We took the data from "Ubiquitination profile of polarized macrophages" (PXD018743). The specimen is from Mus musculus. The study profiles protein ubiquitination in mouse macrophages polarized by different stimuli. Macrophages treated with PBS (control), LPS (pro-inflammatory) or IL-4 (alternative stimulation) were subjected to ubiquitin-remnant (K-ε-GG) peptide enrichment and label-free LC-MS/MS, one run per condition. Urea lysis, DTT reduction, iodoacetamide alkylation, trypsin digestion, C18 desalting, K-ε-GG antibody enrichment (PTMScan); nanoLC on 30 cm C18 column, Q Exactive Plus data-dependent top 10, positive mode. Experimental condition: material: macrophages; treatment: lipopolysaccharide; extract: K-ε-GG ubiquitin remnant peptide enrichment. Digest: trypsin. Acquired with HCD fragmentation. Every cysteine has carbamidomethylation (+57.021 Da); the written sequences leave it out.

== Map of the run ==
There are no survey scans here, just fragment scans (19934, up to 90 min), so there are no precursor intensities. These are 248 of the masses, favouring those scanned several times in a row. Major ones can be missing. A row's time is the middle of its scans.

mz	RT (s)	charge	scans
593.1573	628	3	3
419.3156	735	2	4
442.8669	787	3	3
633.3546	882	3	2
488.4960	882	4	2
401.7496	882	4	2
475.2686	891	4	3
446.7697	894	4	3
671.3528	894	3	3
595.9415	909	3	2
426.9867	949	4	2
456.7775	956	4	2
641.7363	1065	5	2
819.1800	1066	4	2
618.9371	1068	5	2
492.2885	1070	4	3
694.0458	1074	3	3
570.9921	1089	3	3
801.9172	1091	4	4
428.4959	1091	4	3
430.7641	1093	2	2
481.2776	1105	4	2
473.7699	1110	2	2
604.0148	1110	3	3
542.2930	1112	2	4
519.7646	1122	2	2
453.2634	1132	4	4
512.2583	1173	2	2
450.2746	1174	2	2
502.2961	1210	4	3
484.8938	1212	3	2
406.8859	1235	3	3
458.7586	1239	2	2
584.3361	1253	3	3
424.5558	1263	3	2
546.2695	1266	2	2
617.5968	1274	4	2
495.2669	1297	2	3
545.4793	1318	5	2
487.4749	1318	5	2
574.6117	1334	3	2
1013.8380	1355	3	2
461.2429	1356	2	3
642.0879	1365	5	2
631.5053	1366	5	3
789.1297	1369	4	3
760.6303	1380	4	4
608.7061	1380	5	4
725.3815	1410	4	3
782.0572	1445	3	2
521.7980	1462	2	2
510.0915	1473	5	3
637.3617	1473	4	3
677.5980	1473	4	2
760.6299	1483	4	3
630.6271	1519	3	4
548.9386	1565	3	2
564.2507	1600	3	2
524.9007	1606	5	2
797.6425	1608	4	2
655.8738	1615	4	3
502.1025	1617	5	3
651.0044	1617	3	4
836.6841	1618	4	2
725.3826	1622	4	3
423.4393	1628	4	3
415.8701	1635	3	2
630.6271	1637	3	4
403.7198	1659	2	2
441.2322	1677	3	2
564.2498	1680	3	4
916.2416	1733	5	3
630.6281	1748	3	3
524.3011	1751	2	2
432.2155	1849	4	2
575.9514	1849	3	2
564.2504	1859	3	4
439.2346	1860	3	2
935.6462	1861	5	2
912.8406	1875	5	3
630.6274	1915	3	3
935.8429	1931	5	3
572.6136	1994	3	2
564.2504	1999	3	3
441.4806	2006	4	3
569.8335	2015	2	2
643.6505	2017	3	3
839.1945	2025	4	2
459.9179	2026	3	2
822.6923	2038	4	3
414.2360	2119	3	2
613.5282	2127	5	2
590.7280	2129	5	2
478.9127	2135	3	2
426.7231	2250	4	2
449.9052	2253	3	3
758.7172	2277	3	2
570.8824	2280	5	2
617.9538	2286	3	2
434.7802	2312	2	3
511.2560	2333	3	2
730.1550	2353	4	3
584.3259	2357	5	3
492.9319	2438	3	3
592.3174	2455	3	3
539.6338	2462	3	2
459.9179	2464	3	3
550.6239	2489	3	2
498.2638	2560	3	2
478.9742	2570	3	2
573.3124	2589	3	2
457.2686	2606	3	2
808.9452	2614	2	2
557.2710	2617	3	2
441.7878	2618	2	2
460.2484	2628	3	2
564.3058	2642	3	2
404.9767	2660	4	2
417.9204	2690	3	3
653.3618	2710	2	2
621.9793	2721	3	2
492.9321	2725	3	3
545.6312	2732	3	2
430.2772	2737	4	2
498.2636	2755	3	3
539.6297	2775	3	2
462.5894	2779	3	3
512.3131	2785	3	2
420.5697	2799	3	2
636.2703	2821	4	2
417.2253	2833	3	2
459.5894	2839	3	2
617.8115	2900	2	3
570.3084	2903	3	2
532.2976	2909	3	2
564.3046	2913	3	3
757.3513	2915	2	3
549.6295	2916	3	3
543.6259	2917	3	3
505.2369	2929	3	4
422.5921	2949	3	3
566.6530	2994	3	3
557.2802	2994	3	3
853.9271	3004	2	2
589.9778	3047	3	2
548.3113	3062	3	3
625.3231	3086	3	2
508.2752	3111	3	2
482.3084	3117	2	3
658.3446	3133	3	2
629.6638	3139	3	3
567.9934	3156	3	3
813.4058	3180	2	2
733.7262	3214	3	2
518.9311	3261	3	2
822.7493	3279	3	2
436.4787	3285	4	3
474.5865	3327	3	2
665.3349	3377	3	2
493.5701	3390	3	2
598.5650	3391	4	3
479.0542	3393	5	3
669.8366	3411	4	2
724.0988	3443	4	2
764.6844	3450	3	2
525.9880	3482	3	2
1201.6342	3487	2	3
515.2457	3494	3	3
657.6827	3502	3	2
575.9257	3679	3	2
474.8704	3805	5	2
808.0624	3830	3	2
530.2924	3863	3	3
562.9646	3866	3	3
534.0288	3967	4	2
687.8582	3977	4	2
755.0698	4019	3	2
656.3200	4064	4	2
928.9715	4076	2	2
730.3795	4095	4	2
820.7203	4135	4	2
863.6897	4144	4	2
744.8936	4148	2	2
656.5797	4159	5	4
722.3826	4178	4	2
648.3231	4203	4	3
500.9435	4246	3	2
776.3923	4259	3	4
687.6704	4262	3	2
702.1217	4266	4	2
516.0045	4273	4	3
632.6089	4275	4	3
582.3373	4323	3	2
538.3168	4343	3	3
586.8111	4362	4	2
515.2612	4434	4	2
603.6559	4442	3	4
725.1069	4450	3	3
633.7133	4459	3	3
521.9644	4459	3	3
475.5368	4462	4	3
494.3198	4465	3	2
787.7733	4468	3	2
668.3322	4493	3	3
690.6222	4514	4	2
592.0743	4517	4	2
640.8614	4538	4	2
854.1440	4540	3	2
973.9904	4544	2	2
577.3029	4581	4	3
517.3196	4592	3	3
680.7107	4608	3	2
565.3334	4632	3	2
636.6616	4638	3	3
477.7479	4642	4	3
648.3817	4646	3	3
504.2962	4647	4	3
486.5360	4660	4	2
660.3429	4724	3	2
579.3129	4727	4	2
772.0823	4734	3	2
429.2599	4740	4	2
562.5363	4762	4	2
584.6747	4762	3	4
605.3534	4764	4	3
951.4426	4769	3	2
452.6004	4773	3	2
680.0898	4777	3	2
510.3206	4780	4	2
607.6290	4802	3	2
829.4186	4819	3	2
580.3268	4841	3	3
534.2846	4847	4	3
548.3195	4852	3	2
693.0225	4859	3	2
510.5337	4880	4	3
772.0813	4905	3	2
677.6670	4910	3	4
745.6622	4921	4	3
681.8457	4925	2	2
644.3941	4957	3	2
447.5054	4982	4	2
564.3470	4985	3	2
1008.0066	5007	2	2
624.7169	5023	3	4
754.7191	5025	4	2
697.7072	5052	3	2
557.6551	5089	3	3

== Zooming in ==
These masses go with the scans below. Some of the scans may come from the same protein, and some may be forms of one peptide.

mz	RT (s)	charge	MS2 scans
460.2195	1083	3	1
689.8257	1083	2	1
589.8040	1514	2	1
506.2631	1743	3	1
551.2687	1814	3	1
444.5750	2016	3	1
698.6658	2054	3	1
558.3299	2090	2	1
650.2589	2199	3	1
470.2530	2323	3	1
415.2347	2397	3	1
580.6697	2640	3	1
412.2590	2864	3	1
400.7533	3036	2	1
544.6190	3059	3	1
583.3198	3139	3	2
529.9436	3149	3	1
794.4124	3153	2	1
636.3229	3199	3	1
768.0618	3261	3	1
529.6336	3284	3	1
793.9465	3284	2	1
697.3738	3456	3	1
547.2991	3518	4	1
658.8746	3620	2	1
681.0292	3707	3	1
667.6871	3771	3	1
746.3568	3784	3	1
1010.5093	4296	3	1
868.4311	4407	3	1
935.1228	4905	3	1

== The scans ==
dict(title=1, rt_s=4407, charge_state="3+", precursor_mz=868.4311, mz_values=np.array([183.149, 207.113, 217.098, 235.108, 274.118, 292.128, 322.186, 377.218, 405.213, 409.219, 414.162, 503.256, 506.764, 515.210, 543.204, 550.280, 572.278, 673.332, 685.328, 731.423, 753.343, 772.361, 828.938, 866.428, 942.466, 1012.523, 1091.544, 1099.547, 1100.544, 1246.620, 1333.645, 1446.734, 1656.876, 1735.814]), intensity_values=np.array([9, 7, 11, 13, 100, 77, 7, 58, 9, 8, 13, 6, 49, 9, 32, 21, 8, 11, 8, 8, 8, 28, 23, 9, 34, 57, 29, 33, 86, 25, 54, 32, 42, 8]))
Call: FSGLPSNDEPILSFSPK[+114.0429]TYSFR
Confidence: 0.99
Protein: Phosphatidylinositol 4-phosphate 3-kinase C2 domain-containing subunit alpha (Pik3c2a, Q61194)
Peak identities: a2 207.113, b2-H2O 217.098, b2 235.108, b3-H2O 274.118, b3 292.128, y2 322.186, a4 377.218, b4 405.213, y3 409.219, internal PSND 414.162, y7^2+ 506.764, internal PSNDE 543.204, y8^2+ 550.280, y4 572.278, y5 673.332, b7-H2O 685.328, y13^2+ 828.938, y15-NH3^2+ 942.466, y7 1012.523, y8 1099.547, y9 1246.620, y10 1333.645, y11 1446.734, y13 1656.876

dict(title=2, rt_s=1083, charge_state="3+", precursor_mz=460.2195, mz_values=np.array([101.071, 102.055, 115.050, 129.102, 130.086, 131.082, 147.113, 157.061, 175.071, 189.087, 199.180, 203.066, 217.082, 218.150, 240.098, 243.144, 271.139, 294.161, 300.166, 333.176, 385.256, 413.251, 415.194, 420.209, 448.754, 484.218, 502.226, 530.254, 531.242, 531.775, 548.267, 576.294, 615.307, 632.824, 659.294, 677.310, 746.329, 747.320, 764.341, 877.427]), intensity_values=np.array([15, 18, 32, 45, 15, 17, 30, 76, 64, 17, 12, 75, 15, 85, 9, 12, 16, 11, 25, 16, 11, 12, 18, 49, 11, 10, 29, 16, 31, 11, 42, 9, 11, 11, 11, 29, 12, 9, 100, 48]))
Call: SDGK[+114.0429]ISEQSDAK
Confidence: 0.99
Protein: ATP synthase F(1) complex subunit alpha, mitochondrial (Atp5f1a, Q03265)
Peak identities: imm Q 101.071, imm E 102.055, y1-H2O 129.102, y1-NH3 130.086, y1 147.113, a2 175.071, internal SE-CO 189.087, b2 203.066, internal SE 217.082, y2 218.150, internal GK[+114.0429] 300.166, y3 333.176, internal GK[+114.0429]I 413.251, internal DGK[+114.0429] 415.194, y4 420.209, b4-H2O 484.218, b4 502.226, y5-H2O 530.254, y5-NH3 531.242, y5 548.267, b5 615.307, y6-H2O 659.294, y6 677.310, y7-H2O 746.329, y7-NH3 747.320, y7 764.341, y8 877.427

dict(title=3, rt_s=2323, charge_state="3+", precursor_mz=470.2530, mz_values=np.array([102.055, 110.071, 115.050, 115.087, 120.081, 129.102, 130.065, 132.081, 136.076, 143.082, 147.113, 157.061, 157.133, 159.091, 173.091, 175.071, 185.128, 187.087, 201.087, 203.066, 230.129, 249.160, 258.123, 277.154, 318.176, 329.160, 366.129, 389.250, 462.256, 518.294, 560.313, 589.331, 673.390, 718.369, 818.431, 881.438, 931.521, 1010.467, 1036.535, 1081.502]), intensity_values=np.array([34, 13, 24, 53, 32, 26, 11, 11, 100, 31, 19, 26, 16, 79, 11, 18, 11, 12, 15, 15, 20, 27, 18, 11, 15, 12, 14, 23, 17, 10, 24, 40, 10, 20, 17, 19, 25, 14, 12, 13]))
Call: IASTSEFLK[+114.0429]NGK
Confidence: 0.99
Protein: Phosphatidylinositol 4-phosphate 3-kinase C2 domain-containing subunit alpha (Pik3c2a, Q61194)
Peak identities: imm E 102.055, imm F 120.081, y1-H2O 129.102, y1 147.113, a2 157.133, b2 185.128, y3 318.176, y4 560.313, y5 673.390, y8 1036.535

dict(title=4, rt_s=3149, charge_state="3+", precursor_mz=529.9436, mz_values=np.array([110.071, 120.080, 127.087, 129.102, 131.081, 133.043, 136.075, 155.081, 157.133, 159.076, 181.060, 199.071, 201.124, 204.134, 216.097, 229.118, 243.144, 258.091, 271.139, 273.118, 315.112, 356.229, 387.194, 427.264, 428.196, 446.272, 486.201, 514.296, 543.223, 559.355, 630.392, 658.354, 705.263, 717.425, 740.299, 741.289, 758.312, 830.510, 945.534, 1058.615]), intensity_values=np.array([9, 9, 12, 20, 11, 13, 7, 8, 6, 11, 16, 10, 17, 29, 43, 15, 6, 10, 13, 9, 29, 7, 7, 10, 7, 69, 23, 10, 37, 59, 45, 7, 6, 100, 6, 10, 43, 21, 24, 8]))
Call: SQGPCLDISALK[+114.0429]GK
Confidence: 0.99
Protein: Formin-like protein 1 (Fmnl1, Q9JL26)
Peak identities: internal GP-CO 127.087, y1-H2O 129.102, internal SA-CO 131.081, imm C(cam) 133.043, internal GP 155.081, internal SA 159.076, b2-NH3 199.071, internal IS 201.124, y2 204.134, b2 216.097, internal LD 229.118, internal PC 258.091, b3 273.118, internal GPC 315.112, internal LK[+114.0429] 356.229, internal ALK[+114.0429] 427.264, internal GPCL 428.196, y3 446.272, internal PCLD 486.201, internal SALK[+114.0429] 514.296, y4 559.355, y5 630.392, y11^2+ 658.354, y6 717.425, b7-H2O 740.299, b7-NH3 741.289, b7 758.312, y7 830.510, y8 945.534, y9 1058.615

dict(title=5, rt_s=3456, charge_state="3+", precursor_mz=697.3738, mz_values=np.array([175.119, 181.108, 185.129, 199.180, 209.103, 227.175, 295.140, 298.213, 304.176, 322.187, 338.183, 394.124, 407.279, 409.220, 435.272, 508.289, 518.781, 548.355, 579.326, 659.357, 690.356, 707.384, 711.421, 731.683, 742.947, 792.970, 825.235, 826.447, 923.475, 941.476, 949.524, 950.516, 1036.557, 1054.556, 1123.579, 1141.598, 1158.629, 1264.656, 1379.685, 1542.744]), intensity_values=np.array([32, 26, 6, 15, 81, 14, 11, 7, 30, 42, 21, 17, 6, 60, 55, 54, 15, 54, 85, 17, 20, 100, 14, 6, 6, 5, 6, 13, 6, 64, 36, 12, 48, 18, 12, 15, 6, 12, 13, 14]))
Call: HALIIYDDLSK[+114.0429]QAVAYR
Confidence: 0.99
Protein: ATP synthase F(1) complex subunit alpha, mitochondrial (Atp5f1a, Q03265)
Peak identities: y1 175.119, a2 181.108, internal AL 185.129, internal LI-CO 199.180, b2 209.103, internal LI 227.175, internal ALI 298.213, b3-H2O 304.176, b3 322.187, y2 338.183, internal YDD 394.124, a4 407.279, y3 409.220, b4 435.272, y4 508.289, y8^2+ 518.781, b5 548.355, y5 579.326, y11^2+ 690.356, y6 707.384, b6 711.421, b7 826.447, b8 941.476, y7 949.524, y8 1036.557, b9 1054.556, b10-H2O 1123.579, b10 1141.598, y10 1264.656, y11 1379.685, y12 1542.744

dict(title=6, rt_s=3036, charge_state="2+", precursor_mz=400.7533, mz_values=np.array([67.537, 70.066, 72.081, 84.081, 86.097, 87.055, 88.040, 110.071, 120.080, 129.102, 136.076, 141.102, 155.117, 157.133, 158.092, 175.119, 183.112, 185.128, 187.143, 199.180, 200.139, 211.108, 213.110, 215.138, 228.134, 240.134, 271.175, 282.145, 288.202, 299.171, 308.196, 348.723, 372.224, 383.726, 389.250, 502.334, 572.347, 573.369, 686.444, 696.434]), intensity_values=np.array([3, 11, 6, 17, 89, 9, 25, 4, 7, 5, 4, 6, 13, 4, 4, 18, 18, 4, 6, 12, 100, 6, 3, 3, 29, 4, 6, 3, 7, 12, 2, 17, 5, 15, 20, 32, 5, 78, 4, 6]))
Call: NLAITLR
Confidence: 0.95
Protein: Formin-like protein 1 (Fmnl1, Q9JL26) (or a close relative)
Peak identities: imm L/I 86.097, a1 87.055, internal LA-CO 157.133, y1-NH3 158.092, y1 175.119, internal LA 185.128, internal IT-CO 187.143, a2 200.139, b2-NH3 211.108, internal IT 215.138, b2 228.134, a3 271.175, b3-NH3 282.145, y2 288.202, b3 299.171, y3-NH3 372.224, y3 389.250, y4 502.334, y5 573.369

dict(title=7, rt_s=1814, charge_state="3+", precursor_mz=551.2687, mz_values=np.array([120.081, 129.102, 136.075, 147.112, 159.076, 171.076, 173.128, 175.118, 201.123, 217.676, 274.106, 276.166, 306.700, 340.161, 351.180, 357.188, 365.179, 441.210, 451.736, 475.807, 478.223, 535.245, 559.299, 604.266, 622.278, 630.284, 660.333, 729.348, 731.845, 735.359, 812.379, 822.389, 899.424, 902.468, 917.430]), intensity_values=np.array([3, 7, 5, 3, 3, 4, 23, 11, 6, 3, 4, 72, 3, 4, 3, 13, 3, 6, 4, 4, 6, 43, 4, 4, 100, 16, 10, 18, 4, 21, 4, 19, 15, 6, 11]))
Call: NK[+114.0429]SADVTSLSGSDTR
Confidence: 0.99
Protein: Phosphatidylinositol 4-phosphate 3-kinase C2 domain-containing subunit alpha (Pik3c2a, Q61194)
Peak identities: internal SA 159.076, internal VT-CO 173.128, y1 175.118, internal VT 201.123, y2 276.166, b2-NH3 340.161, b2 357.188, b6^2+ 365.179, y4 478.223, y5 535.245, y6-H2O 604.266, y6 622.278, b5 630.284, b6 729.348, y7 735.359, b7-H2O 812.379, y8 822.389, b8-H2O 899.424, b8 917.430

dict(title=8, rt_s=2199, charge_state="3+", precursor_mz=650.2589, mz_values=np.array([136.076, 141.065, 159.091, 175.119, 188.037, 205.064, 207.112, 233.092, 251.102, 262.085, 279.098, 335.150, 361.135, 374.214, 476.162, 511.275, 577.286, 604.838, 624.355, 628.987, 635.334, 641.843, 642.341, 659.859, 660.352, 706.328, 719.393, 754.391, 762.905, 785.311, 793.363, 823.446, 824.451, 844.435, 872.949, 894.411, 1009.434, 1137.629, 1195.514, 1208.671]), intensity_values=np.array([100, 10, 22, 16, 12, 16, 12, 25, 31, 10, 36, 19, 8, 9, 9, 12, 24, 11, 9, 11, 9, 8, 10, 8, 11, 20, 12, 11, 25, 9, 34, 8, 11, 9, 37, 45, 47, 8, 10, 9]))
Call: YDTGSDDWDTSEK[+114.0429]CR
Confidence: 0.99
Protein: Type II inositol 1,4,5-trisphosphate 5-phosphatase (Inpp5b, Q8K337)
Peak identities: imm Y 136.076, imm W 159.091, y1 175.119, a2 251.102, b2 279.098, y2 335.150, internal DTGS 361.135, y3 577.286, y4 706.328, y12^2+ 785.311, y5 793.363, y6 894.411, y7 1009.434, y8 1195.514

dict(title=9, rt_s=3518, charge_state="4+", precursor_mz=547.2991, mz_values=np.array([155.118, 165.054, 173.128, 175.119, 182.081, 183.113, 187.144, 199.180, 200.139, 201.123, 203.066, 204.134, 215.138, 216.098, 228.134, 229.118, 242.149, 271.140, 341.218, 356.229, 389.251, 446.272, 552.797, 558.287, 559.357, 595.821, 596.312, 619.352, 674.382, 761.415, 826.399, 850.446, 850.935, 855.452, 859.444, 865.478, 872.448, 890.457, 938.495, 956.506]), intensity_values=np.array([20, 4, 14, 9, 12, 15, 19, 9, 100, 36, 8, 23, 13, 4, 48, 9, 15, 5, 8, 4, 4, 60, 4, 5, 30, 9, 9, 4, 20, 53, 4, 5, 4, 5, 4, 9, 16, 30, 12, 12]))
Call: NIIQQDKLETLESDIK[+114.0429]GK
Confidence: 0.99
Protein: Phosphatidylinositol 4-phosphate 3-kinase C2 domain-containing subunit alpha (Pik3c2a, Q61194)
Peak identities: internal TL-CO 187.144, a2 200.139, internal DI-CO 201.123, internal SD 203.066, y2 204.134, internal TL 215.138, b2 228.134, internal DI 229.118, internal IQ 242.149, b3 341.218, internal IK[+114.0429] 356.229, y3 446.272, y9^2+ 552.797, internal SDIK[+114.0429] 558.287, y4 559.357, y5 674.382, y6 761.415, y14-H2O^2+ 850.446, y14-NH3^2+ 850.935, y14^2+ 859.444, y7-H2O 872.448, y7 890.457

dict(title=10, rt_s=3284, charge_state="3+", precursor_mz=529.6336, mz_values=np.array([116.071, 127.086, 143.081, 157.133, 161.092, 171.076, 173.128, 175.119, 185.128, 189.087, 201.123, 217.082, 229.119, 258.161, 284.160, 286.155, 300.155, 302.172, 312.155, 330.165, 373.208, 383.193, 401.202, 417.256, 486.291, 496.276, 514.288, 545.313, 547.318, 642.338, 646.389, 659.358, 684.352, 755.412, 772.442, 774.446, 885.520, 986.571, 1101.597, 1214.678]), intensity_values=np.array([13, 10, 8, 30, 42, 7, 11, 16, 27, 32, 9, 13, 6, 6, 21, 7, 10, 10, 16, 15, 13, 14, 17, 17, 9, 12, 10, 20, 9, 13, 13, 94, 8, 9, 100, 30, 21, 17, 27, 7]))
Call: TSIAIDTIINQK[+114.0429]R
Confidence: 0.99
Protein: ATP synthase F(1) complex subunit alpha, mitochondrial (Atp5f1a, Q03265)
Peak identities: internal IA-CO 157.133, a2 161.092, b2-H2O 171.076, internal SI-CO 173.128, y1 175.119, internal IA 185.128, b2 189.087, internal SI 201.123, internal DT 217.082, internal ID 229.119, b3-H2O 284.160, internal AID 300.155, b3 302.172, internal IDT-H2O 312.155, internal IDT 330.165, b4 373.208, internal AIDT 401.202, y2 417.256, b5 486.291, y3 545.313, y4-NH3 642.338, y4 659.358, b7-H2O 684.352, y5-NH3 755.412, y5 772.442, y6 885.520, y7 986.571, y8 1101.597, y9 1214.678

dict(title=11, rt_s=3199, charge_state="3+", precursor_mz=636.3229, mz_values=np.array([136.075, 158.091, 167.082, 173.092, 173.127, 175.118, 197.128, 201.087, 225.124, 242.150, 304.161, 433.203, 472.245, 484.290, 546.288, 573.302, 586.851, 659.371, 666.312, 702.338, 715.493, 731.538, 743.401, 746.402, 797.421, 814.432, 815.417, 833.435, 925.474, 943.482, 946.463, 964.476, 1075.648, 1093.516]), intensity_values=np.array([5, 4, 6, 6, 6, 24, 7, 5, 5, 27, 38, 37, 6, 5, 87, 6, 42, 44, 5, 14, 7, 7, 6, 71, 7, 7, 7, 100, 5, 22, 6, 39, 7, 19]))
Call: LQK[+114.0429]TGTAEMSSILEER
Confidence: 0.99
Protein: ATP synthase F(1) complex subunit alpha, mitochondrial (Atp5f1a, Q03265)
Peak identities: y1-NH3 158.091, internal TA 173.092, y1 175.118, internal AE 201.087, b2-NH3 225.124, b2 242.150, y2 304.161, y3 433.203, b8^2+ 472.245, b3 484.290, y4 546.288, y5 659.371, b6 743.401, y6 746.402, b7 814.432, y7-H2O 815.417, y7 833.435, b8-H2O 925.474, b8 943.482, y8-H2O 946.463, y8 964.476, y9 1093.516

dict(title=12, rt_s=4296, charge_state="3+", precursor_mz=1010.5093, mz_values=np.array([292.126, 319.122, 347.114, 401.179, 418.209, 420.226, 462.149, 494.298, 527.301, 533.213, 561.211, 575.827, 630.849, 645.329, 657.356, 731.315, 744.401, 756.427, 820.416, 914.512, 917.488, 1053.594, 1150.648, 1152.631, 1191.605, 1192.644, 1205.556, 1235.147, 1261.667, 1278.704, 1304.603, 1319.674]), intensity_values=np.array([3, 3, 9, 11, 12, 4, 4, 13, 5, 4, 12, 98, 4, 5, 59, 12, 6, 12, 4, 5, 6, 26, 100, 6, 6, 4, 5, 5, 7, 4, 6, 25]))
Call: unknown

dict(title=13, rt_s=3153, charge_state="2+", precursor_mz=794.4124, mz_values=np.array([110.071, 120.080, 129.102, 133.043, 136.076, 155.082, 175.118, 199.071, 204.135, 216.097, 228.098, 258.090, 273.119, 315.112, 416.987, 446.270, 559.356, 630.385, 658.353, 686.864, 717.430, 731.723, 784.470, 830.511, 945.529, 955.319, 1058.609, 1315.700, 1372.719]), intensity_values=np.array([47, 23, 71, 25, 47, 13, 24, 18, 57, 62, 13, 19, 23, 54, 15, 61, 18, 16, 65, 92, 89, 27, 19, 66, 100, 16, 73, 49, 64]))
Same neutral mass as scan 4, at another charge and at about the same time. Recurring here: that scan's y3, y4, y5, y6, y7, y8, y9 and y11^2+.
Call: SQGPCLDISALK[+114.0429]GK
Confidence: 0.99
Protein: Formin-like protein 1 (Fmnl1, Q9JL26)
Peak identities: y1-H2O 129.102, imm C(cam) 133.043, internal GP 155.082, b2-NH3 199.071, y2 204.135, b2 216.097, internal PC 258.090, b3 273.119, internal GPC 315.112, y3 446.270, y4 559.356, y5 630.385, y11^2+ 658.353, y12^2+ 686.864, y6 717.430, y7 830.511, y8 945.529, y9 1058.609, y11 1315.700, y12 1372.719

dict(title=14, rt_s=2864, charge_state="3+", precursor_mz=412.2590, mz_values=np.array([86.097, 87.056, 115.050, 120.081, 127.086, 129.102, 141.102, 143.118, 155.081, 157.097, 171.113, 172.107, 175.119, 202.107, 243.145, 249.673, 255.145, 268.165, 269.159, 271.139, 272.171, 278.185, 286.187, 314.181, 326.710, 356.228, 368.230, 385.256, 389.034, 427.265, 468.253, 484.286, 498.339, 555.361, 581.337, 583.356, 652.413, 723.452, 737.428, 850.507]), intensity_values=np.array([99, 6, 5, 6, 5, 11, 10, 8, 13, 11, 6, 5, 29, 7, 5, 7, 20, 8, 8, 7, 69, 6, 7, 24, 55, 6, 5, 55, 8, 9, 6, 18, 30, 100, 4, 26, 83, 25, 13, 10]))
Call: VGLK[+114.0429]APGIIPR
Confidence: 0.99
Protein: ATP synthase F(1) complex subunit alpha, mitochondrial (Atp5f1a, Q03265)
Peak identities: imm L/I 86.097, internal PG-CO 127.086, a2 129.102, internal GL-CO 143.118, internal PG 155.081, b2 157.097, internal GL 171.113, y1 175.119, y4^2+ 249.673, y2-NH3 255.145, internal PGI 268.165, y2 272.171, y5^2+ 278.185, internal K[+114.0429]A-CO 286.187, internal K[+114.0429]A 314.181, y6^2+ 326.710, internal LK[+114.0429] 356.228, y3-NH3 368.230, y3 385.256, internal LK[+114.0429]A 427.265, internal K[+114.0429]APG 468.253, internal GLK[+114.0429]A 484.286, y4 498.339, y5 555.361, b5 583.356, y6 652.413, y7 723.452, b7 737.428, b8 850.507

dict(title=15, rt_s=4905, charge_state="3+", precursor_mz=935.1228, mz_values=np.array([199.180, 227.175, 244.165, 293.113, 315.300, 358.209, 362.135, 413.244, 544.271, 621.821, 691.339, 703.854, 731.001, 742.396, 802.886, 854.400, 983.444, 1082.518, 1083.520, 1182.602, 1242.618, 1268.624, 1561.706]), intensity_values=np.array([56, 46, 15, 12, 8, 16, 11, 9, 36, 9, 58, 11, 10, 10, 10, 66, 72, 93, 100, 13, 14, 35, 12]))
Call: LLADSK[+114.0429]TAQEAYESVVEYFGENPK via the M+1 peak
Confidence: 0.99
Protein: Formin-like protein 1 (Fmnl1, Q9JL26)
Peak identities: a2 199.180, b2 227.175, y2 244.165, internal YE 293.113, y3 358.209, b4 413.244, y5 544.271, b11^2+ 621.821, y6 691.339, b6 742.396, b14-NH3^2+ 802.886, y7 854.400, y8 983.444, y9 1082.518, y9 isotope 1083.520, b11 1242.618, y11 1268.624

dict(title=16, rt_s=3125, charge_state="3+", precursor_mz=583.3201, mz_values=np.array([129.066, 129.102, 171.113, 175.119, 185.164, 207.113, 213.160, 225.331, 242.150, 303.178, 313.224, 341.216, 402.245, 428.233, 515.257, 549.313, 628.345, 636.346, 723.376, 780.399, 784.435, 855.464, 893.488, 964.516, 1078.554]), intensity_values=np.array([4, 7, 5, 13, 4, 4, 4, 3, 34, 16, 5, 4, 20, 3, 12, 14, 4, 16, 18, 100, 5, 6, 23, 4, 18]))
Call: AGLVSK[+114.0429]NALGSSFVGAR
Confidence: 0.99
Protein: ATP synthase F(1) complex subunit alpha, mitochondrial (Atp5f1a, Q03265)
Peak identities: b2 129.066, internal GL 171.113, y1 175.119, internal LV-CO 185.164, internal LV 213.160, b3 242.150, y3 303.178, a4 313.224, b4 341.216, y4 402.245, b8^2+ 428.233, internal SK[+114.0429]NA 515.257, y5 549.313, y6 636.346, y7 723.376, y8 780.399, b7 784.435, b8 855.464, y9 893.488, y10 964.516, y11 1078.554

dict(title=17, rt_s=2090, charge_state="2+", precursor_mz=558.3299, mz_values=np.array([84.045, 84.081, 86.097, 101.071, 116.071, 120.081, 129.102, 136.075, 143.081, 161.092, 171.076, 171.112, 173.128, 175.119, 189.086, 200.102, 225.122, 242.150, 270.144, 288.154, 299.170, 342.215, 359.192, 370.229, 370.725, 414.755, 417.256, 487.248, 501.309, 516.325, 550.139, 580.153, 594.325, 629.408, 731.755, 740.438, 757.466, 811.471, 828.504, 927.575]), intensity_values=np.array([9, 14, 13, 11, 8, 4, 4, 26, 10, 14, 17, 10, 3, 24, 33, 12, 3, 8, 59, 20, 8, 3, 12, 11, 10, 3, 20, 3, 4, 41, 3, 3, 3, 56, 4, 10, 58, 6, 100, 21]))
Call: STVAQLVK[+114.0429]R
Confidence: 0.99
Protein: ATP synthase F(1) complex subunit alpha, mitochondrial (Atp5f1a, Q03265)
Peak identities: imm Q-NH3 84.045, imm L/I 86.097, imm Q 101.071, a2 161.092, b2-H2O 171.076, internal VA 171.112, y1 175.119, b2 189.086, internal AQ 200.102, internal QL 242.150, b3-H2O 270.144, b3 288.154, internal VAQ 299.170, internal VK[+114.0429] 342.215, b4 359.192, y5-NH3^2+ 370.725, y6^2+ 414.755, y2 417.256, b5 487.248, y3 516.325, y4 629.408, y5-NH3 740.438, y5 757.466, y6-NH3 811.471, y6 828.504, y7 927.575

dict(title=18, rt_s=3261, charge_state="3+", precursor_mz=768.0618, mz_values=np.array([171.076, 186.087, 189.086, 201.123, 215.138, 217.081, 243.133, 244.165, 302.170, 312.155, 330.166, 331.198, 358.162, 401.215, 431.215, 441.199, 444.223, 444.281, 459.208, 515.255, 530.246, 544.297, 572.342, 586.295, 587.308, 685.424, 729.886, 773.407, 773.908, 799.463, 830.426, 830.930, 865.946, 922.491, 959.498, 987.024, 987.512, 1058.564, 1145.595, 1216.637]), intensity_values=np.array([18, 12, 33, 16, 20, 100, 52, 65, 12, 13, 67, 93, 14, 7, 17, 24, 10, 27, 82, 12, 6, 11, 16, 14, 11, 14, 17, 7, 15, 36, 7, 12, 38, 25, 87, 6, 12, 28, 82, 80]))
Call: TDLEIANSK[+114.0429]ASVCNLQISPK
Confidence: 0.99
Protein: Phosphatidylinositol 4-phosphate 3-kinase C2 domain-containing subunit alpha (Pik3c2a, Q61194)
Peak identities: internal AN 186.087, a2 189.086, internal IS 201.123, internal LE-CO 215.138, b2 217.081, internal LE 243.133, y2 244.165, a3 302.170, b3-H2O 312.155, b3 330.166, y3 331.198, internal DLE 358.162, internal SK[+114.0429]A 401.215, a4 431.215, b4-H2O 441.199, internal NSK[+114.0429] 444.223, y4 444.281, b4 459.208, internal ANSK[+114.0429] 515.255, y5 572.342, y6 685.424, y12^2+ 729.886, y13^2+ 773.407, y7 799.463, y14^2+ 830.426, y14^2+ isotope 830.930, y15^2+ 865.946, y16^2+ 922.491, y8 959.498, y9 1058.564, y10 1145.595, y11 1216.637

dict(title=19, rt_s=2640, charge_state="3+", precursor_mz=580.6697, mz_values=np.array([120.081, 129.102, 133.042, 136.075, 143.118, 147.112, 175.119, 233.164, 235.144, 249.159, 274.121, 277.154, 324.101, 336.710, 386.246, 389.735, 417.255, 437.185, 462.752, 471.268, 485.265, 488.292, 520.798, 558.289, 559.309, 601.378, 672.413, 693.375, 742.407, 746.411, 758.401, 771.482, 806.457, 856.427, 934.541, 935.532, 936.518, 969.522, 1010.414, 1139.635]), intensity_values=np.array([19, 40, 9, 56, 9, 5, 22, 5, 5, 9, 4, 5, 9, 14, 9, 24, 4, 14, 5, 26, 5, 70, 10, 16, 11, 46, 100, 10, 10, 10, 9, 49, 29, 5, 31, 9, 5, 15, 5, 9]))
Call: KKLYCIYVAIGQKR
Confidence: 0.99
Protein: ATP synthase F(1) complex subunit alpha, mitochondrial (Atp5f1a, Q03265)
Peak identities: b2^2+ 129.102, imm C(cam) 133.042, imm Y 136.075, y1 175.119, internal LY-CO 249.159, internal CI 274.121, internal LY 277.154, internal YC 324.101, y6^2+ 336.710, y7^2+ 386.246, internal LYC 437.185, y4-NH3 471.268, b7^2+ 485.265, y4 488.292, y5 601.378, y6 672.413, b5 693.375, y12^2+ 742.407, y7 771.482, b6 806.457, y8 934.541, b7 969.522, b9 1139.635

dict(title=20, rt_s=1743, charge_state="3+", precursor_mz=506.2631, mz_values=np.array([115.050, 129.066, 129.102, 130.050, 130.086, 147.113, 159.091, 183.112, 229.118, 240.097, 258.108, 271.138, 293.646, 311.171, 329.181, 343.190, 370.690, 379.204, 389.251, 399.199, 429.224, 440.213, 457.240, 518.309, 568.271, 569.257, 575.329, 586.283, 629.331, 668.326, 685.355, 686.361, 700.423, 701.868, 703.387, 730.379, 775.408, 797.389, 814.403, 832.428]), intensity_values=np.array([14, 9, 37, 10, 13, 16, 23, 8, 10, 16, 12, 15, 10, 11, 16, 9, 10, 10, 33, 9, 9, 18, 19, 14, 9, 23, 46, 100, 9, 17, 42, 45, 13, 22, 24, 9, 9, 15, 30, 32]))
Call: KAEQEVEQWK[+114.0429]K
Confidence: 0.99
Protein: Formin-like protein 1 (Fmnl1, Q9JL26)
Peak identities: y1-H2O 129.102, y1-NH3 130.086, y1 147.113, imm W 159.091, b2-NH3 183.112, internal EV 229.118, internal EQ-H2O 240.097, internal EQ 258.108, b5^2+ 293.646, b3-H2O 311.171, b3 329.181, y2 389.251, internal WK[+114.0429] 429.224, b4-NH3 440.213, b4 457.240, b5-H2O 568.271, b5-NH3 569.257, y3 575.329, b5 586.283, b6-NH3 668.326, b6 685.355, y4-NH3 686.361, y4 703.387, b7 814.403, y5 832.428

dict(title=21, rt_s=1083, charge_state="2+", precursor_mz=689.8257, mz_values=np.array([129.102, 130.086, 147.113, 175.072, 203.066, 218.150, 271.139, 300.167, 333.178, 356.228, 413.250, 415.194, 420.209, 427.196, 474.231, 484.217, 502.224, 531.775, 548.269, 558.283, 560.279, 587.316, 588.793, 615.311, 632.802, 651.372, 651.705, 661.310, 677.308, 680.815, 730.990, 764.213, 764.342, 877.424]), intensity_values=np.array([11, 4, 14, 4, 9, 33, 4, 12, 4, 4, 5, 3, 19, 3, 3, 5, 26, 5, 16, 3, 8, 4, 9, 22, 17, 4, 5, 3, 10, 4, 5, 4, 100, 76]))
The same neutral mass as scan 2, in a different charge state and at about the same time. The peaks in common include that scan's y1, y2, y3, y4, y5, y6, y7 and y8.
Call: SDGK[+114.0429]ISEQSDAK
Confidence: 0.99
Protein: ATP synthase F(1) complex subunit alpha, mitochondrial (Atp5f1a, Q03265)
Peak identities: y1-H2O 129.102, y1-NH3 130.086, y1 147.113, a2 175.072, b2 203.066, y2 218.150, internal GK[+114.0429] 300.167, y3 333.178, internal K[+114.0429]I 356.228, internal GK[+114.0429]I 413.250, internal DGK[+114.0429] 415.194, y4 420.209, a4 474.231, b4-H2O 484.217, b4 502.224, y5 548.269, y9^2+ 560.279, a5 587.316, y10^2+ 588.793, b5 615.311, y6 677.308, precursor-H2O^2+ 680.815, y7 764.342, y8 877.424

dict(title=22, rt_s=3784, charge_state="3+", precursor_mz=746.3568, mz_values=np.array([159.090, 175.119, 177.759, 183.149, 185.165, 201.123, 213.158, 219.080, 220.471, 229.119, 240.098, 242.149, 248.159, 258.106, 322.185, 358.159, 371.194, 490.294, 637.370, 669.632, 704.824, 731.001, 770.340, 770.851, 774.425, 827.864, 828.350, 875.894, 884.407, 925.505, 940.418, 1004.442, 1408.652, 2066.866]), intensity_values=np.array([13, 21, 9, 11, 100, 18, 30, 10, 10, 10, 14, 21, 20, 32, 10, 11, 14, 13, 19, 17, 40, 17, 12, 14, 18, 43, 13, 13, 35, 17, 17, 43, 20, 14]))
Call: VLQELDMNDFEEHFK[+114.0429]TK
Confidence: 0.95
Protein: Formin-like protein 1 (Fmnl1, Q9JL26)
Peak identities: a2 185.165, internal LD-CO 201.123, b2 213.158, internal LD 229.119, internal QE-H2O 240.098, internal LQ 242.149, y2 248.159, internal QE 258.106, internal ELD 358.159, internal LQE 371.194, y3 490.294, y4 637.370, y10^2+ 704.824, y11^2+ 770.340, y5 774.425, y12^2+ 827.864, y13-NH3^2+ 875.894, y13^2+ 884.407, y14-NH3^2+ 940.418, y15-NH3^2+ 1004.442, y10 1408.652

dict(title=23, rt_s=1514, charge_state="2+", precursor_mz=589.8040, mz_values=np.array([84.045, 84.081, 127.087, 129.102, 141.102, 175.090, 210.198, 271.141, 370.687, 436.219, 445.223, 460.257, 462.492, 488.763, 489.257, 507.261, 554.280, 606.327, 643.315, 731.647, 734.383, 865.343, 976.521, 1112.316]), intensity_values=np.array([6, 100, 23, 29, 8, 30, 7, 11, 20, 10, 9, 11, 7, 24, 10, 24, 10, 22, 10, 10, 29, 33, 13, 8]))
Call: AMK[+114.0429]QVAGTMK
Confidence: 0.99
Protein: ATP synthase F(1) complex subunit alpha, mitochondrial (Atp5f1a, Q03265)
Peak identities: imm Q-NH3 84.045, imm K-NH3 84.081, y1-H2O 129.102, a2 175.090, y4 436.219, b3 445.223, y8^2+ 488.763, y5-H2O 489.257, y5 507.261, y9^2+ 554.280, y6 606.327, y7 734.383, y8 976.521

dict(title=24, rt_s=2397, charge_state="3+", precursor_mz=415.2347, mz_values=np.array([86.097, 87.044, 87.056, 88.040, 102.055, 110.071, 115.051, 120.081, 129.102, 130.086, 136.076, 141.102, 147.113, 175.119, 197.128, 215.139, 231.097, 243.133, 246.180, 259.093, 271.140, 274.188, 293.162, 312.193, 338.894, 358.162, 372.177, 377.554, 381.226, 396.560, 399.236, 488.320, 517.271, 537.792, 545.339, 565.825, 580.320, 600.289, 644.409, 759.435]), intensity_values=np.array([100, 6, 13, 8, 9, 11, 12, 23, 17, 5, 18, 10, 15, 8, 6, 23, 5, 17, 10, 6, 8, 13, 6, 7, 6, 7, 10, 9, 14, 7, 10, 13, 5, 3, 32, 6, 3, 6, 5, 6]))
Call: IEELDVGK[+114.0429]VK
Confidence: 0.99
Protein: Type II inositol 1,4,5-trisphosphate 5-phosphatase (Inpp5b, Q8K337)
Peak identities: imm L/I 86.097, imm D 88.040, imm E 102.055, y1-H2O 129.102, y1-NH3 130.086, y1 147.113, a2 215.139, internal EE-CO 231.097, b2 243.133, y2 246.180, internal EE 259.093, internal ELD 358.162, b3 372.177, internal VGK[+114.0429] 399.236, y3 488.320, y4 545.339, b5 600.289, y5 644.409, y6 759.435

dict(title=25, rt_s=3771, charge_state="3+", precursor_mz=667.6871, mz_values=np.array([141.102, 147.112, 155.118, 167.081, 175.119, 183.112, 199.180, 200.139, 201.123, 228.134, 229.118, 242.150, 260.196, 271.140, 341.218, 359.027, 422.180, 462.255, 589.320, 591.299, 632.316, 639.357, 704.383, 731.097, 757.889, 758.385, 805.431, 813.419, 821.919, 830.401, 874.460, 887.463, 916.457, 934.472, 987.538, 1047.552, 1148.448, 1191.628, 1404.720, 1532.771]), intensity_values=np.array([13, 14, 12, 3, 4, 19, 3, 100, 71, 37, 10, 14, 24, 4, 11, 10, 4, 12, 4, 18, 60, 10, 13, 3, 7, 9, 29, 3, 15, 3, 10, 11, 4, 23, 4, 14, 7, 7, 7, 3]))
Call: NIIQQDK[+114.0429]LETLESDIK
Confidence: 0.99
Protein: Phosphatidylinositol 4-phosphate 3-kinase C2 domain-containing subunit alpha (Pik3c2a, Q61194)
Peak identities: y1 147.112, a2 200.139, internal DI-CO 201.123, b2 228.134, internal DI 229.118, internal IQ 242.150, y2 260.196, b3 341.218, y4 462.255, y5 591.299, y6 704.383, y12-H2O^2+ 757.889, y12-NH3^2+ 758.385, y7 805.431, y13-H2O^2+ 821.919, y14^2+ 887.463, y8-H2O 916.457, y8 934.472, y9 1047.552, y11 1404.720, y12 1532.771

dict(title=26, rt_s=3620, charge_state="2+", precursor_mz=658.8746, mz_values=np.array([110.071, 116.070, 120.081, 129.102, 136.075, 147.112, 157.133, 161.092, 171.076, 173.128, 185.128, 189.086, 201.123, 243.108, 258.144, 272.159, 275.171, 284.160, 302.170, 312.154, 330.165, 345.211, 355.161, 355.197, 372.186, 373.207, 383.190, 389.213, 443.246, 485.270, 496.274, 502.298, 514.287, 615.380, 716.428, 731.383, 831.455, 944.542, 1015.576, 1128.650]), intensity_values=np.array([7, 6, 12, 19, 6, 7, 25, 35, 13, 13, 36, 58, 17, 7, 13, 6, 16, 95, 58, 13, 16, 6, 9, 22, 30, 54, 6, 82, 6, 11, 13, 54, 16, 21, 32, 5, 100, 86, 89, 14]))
Against scan 10, the neutral mass is about 270.14 Da lighter. The peaks in common include scan 10's b2, b3 and b4. Moved by the same mass: scan 10's y2 to 147.112 (y1 here), y3 to 275.171 (y2 here), y4 to 389.213 (y3 here), y5 to 502.298 (y4 here), y6 to 615.380 (y5 here).
Call: TSIAIDTIINQK
Confidence: 0.99
Protein: ATP synthase F(1) complex subunit alpha, mitochondrial (Atp5f1a, Q03265)
Peak identities: y1-H2O 129.102, y1 147.112, internal IA-CO 157.133, a2 161.092, b2-H2O 171.076, internal SI-CO 173.128, internal IA 185.128, b2 189.086, internal SI 201.123, internal NQ 243.108, y2-NH3 258.144, internal SIA 272.159, y2 275.171, b3-H2O 284.160, b3 302.170, internal IDT-H2O 312.154, internal IDT 330.165, a4 345.211, b4-H2O 355.197, y3-NH3 372.186, b4 373.207, y3 389.213, internal IDTI 443.246, y4-NH3 485.270, y4 502.298, y5 615.380, y6 716.428, y7 831.455, y8 944.542, y9 1015.576, y10 1128.650

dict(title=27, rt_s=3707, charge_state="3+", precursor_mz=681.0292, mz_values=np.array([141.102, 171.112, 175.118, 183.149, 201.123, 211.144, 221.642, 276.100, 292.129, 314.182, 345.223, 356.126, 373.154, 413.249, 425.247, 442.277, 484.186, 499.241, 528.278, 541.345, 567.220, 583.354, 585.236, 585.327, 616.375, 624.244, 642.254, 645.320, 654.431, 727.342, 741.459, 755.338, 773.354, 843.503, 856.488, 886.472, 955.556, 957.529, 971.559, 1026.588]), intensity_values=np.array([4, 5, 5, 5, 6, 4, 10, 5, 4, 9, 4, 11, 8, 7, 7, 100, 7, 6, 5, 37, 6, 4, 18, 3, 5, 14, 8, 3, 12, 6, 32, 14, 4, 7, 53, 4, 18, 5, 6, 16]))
Call: EPM[+15.9949]QTGIK[+114.0429]AVDSLVPIGR
Confidence: 0.80
Next best: EPM[+15.9949]QTGLK[+114.0429]AVDSLVPIGR (0.15)
Leucine and isoleucine cannot be told apart here.
Protein: ATP synthase F(1) complex subunit alpha, mitochondrial (Atp5f1a, Q03265)
Peak identities, assuming the first: internal GI 171.112, y1 175.118, internal PI-CO 183.149, internal SL 201.123, internal PI 211.144, y4^2+ 221.642, internal M[+15.9949]Q 276.100, internal K[+114.0429]A 314.182, y3 345.223, b3-H2O 356.126, internal PM[+15.9949]Q 373.154, internal GIK[+114.0429] 413.249, y4-NH3 425.247, y4 442.277, b4-H2O 484.186, b8-H2O^2+ 499.241, internal K[+114.0429]AVD 528.278, y5 541.345, b5-H2O 585.236, b6-H2O 642.254, y6 654.431, y7 741.459, b7-H2O 755.338, b7 773.354, y8 856.488, y9 955.556, y10 1026.588

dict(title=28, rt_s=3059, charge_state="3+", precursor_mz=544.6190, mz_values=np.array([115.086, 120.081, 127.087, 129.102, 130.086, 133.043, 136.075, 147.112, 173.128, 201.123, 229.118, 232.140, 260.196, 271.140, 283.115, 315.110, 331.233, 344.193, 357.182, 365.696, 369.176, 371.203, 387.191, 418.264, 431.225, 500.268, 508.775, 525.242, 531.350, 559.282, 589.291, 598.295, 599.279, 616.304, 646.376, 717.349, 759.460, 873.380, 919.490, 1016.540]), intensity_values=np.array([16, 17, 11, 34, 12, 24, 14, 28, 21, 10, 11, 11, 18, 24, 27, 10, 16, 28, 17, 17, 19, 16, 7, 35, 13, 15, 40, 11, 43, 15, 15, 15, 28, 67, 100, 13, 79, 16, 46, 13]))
Call: TK[+114.0429]SQGPCLDISALK
Confidence: 0.99
Protein: Formin-like protein 1 (Fmnl1, Q9JL26)
Peak identities: y1-H2O 129.102, y1-NH3 130.086, imm C(cam) 133.043, y1 147.112, y4-NH3^2+ 201.123, internal LD 229.118, y2 260.196, b4-H2O^2+ 271.140, internal GPC 315.110, y3 331.233, b2 344.193, b6^2+ 357.182, y4 418.264, b3 431.225, y9^2+ 508.775, y5 531.350, b4 559.282, b5-H2O 598.295, b5-NH3 599.279, b5 616.304, y6 646.376, y7 759.460, b7 873.380, y8 919.490, y9 1016.540

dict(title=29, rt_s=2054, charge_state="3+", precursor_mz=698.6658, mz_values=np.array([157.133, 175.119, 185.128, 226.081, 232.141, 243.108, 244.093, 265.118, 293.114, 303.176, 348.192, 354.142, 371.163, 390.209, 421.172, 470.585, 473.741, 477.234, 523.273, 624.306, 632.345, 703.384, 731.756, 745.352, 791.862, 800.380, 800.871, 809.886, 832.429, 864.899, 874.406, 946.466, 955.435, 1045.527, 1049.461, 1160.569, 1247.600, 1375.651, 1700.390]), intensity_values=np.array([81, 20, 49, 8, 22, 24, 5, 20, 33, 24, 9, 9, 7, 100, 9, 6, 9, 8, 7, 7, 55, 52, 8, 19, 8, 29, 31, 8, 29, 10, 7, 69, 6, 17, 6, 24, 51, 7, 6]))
Call: ALYEQNQSDVNEAK[+114.0429]SAGR
Confidence: 0.99
Protein: DNA replication complex GINS protein PSF1 (Gins1, Q9CZ15)
Peak identities: a2 157.133, y1 175.119, b2 185.128, internal NE-H2O 226.081, y2 232.141, internal QN 243.108, internal NE 244.093, internal YE-CO 265.118, internal YE 293.114, y3 303.176, b3 348.192, y4 390.209, internal YEQ 421.172, y8^2+ 473.741, b4 477.234, y9^2+ 523.273, y11^2+ 624.306, y5 632.345, y6 703.384, y13^2+ 745.352, y14-H2O^2+ 800.380, y14-NH3^2+ 800.871, y7 832.429, y15-H2O^2+ 864.899, y8 946.466, y16^2+ 955.435, y9 1045.527, b9 1049.461, y10 1160.569, y11 1247.600, y12 1375.651

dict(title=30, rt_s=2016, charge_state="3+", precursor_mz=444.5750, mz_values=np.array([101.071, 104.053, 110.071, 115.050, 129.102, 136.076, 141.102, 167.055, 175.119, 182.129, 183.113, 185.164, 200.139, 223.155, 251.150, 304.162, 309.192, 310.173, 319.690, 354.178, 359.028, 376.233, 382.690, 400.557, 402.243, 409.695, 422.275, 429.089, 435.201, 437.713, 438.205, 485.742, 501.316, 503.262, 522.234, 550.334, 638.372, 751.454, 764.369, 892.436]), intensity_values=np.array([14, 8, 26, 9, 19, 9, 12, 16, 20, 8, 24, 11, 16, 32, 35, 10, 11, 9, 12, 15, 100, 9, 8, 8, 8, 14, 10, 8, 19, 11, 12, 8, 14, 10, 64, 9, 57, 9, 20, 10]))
Call: QVVLQK[+114.0429]SMER
Confidence: 0.99
Protein: Phosphatidylinositol 4-phosphate 3-kinase C2 domain-containing subunit alpha (Pik3c2a, Q61194)
Peak identities: a1 101.071, imm M 104.053, y1 175.119, a2 200.139, y2 304.162, b3-H2O 309.192, b3-NH3 310.173, y5^2+ 382.690, b4-H2O 422.275, y3 435.201, y6-H2O^2+ 437.713, y6-NH3^2+ 438.205, y7^2+ 503.262, y4 522.234, b5-H2O 550.334, y5 764.369, y6 892.436

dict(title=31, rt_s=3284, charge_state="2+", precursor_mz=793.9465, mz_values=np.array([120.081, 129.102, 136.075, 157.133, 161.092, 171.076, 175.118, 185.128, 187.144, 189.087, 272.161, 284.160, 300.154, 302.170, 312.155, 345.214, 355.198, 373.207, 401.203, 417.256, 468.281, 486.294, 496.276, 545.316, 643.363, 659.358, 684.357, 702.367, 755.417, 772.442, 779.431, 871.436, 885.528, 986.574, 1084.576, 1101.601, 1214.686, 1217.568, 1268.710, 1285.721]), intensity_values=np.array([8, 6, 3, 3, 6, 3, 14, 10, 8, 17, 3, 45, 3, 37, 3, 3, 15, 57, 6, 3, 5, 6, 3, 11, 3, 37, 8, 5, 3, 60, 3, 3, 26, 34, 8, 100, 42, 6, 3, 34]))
The same neutral mass as scan 10, in a different charge state and at about the same time. Shared peaks include scan 10's y2, y3, y4, y5, y6, y7, y8 and y9.
Call: TSIAIDTIINQK[+114.0429]R
Confidence: 0.99
Protein: ATP synthase F(1) complex subunit alpha, mitochondrial (Atp5f1a, Q03265)
Peak identities: internal IA-CO 157.133, a2 161.092, b2-H2O 171.076, y1 175.118, internal IA 185.128, b2 189.087, internal SIA 272.161, b3-H2O 284.160, internal AID 300.154, b3 302.170, a4 345.214, b4-H2O 355.198, b4 373.207, internal AIDT 401.203, y2 417.256, b5-H2O 468.281, b5 486.294, y3 545.316, y10^2+ 643.363, y4 659.358, b7-H2O 684.357, b7 702.367, y5-NH3 755.417, y5 772.442, y6 885.528, y7 986.574, y8-NH3 1084.576, y8 1101.601, y9 1214.686, y10 1285.721

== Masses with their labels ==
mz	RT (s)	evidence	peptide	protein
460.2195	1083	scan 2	SDGK[+114.0429]ISEQSDAK	Atp5f1a
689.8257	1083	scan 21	SDGK[+114.0429]ISEQSDAK	Atp5f1a
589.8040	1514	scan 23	AMK[+114.0429]QVAGTMK	Atp5f1a
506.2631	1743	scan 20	KAEQEVEQWK[+114.0429]K	Fmnl1
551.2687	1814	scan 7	NK[+114.0429]SADVTSLSGSDTR	Pik3c2a
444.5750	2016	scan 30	QVVLQK[+114.0429]SMER	Pik3c2a
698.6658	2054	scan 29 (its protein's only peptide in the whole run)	ALYEQNQSDVNEAK[+114.0429]SAGR	Gins1 (rests on one peptide)
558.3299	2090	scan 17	STVAQLVK[+114.0429]R	Atp5f1a
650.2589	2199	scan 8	YDTGSDDWDTSEK[+114.0429]CR	Inpp5b
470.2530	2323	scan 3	IASTSEFLK[+114.0429]NGK	Pik3c2a
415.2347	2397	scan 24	IEELDVGK[+114.0429]VK	Inpp5b
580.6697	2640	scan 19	KKLYCIYVAIGQKR	Atp5f1a
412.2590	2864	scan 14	VGLK[+114.0429]APGIIPR	Atp5f1a
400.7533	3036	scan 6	NLAITLR	Fmnl1 (or a close relative)
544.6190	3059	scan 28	TK[+114.0429]SQGPCLDISALK	Fmnl1
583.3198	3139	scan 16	AGLVSK[+114.0429]NALGSSFVGAR	Atp5f1a
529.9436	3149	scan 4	SQGPCLDISALK[+114.0429]GK	Fmnl1
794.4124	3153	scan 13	SQGPCLDISALK[+114.0429]GK	Fmnl1
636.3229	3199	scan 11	LQK[+114.0429]TGTAEMSSILEER	Atp5f1a
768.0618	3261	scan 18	TDLEIANSK[+114.0429]ASVCNLQISPK	Pik3c2a
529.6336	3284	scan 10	TSIAIDTIINQK[+114.0429]R	Atp5f1a
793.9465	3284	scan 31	TSIAIDTIINQK[+114.0429]R	Atp5f1a
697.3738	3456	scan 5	HALIIYDDLSK[+114.0429]QAVAYR	Atp5f1a
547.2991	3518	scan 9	NIIQQDKLETLESDIK[+114.0429]GK	Pik3c2a
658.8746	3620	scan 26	TSIAIDTIINQK	Atp5f1a
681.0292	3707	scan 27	EPM[+15.9949]QTGIK[+114.0429]AVDSLVPIGR (I or L uncertain)	Atp5f1a
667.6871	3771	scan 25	NIIQQDK[+114.0429]LETLESDIK	Pik3c2a
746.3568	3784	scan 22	VLQELDMNDFEEHFK[+114.0429]TK	Fmnl1
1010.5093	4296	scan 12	unknown	-
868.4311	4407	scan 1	FSGLPSNDEPILSFSPK[+114.0429]TYSFR	Pik3c2a
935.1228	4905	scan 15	LLADSK[+114.0429]TAQEAYESVVEYFGENPK via the M+1 peak	Fmnl1

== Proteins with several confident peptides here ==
- Scans 1, 3, 7, 9, 18, 25 and 30: 7 peptides of Phosphatidylinositol 4-phosphate 3-kinase C2 domain-containing subunit alpha (Pik3c2a, Q61194). These scans cover residues 230-241, 244-263, 613-627, 857-874, 1072-1081 and 1398-1419 of its 1686 residues.
- Scans 2, 5, 10, 11, 14, 16, 17, 19, 21, 23, 26, 27 and 31: 11 peptides of ATP synthase F(1) complex subunit alpha, mitochondrial (Atp5f1a, Q03265). These scans cover residues 18-34, 43-58, 172-182, 187-204, 219-231, 240-262, 306-322, 425-434 and 528-539 of its 553 residues.
- Scans 4, 6, 13, 15, 20, 22 and 28: 6 peptides of Formin-like protein 1 (Fmnl1, Q9JL26). These scans cover residues 663-693, 712-718, 951-974 and 994-1004 of its 1094 residues. 1 of the peptides could also come from a close relative.
- Scans 8 and 24: 2 peptides of Type II inositol 1,4,5-trisphosphate 5-phosphatase (Inpp5b, Q8K337). These scans cover residues 532-541 and 584-598 of its 993 residues.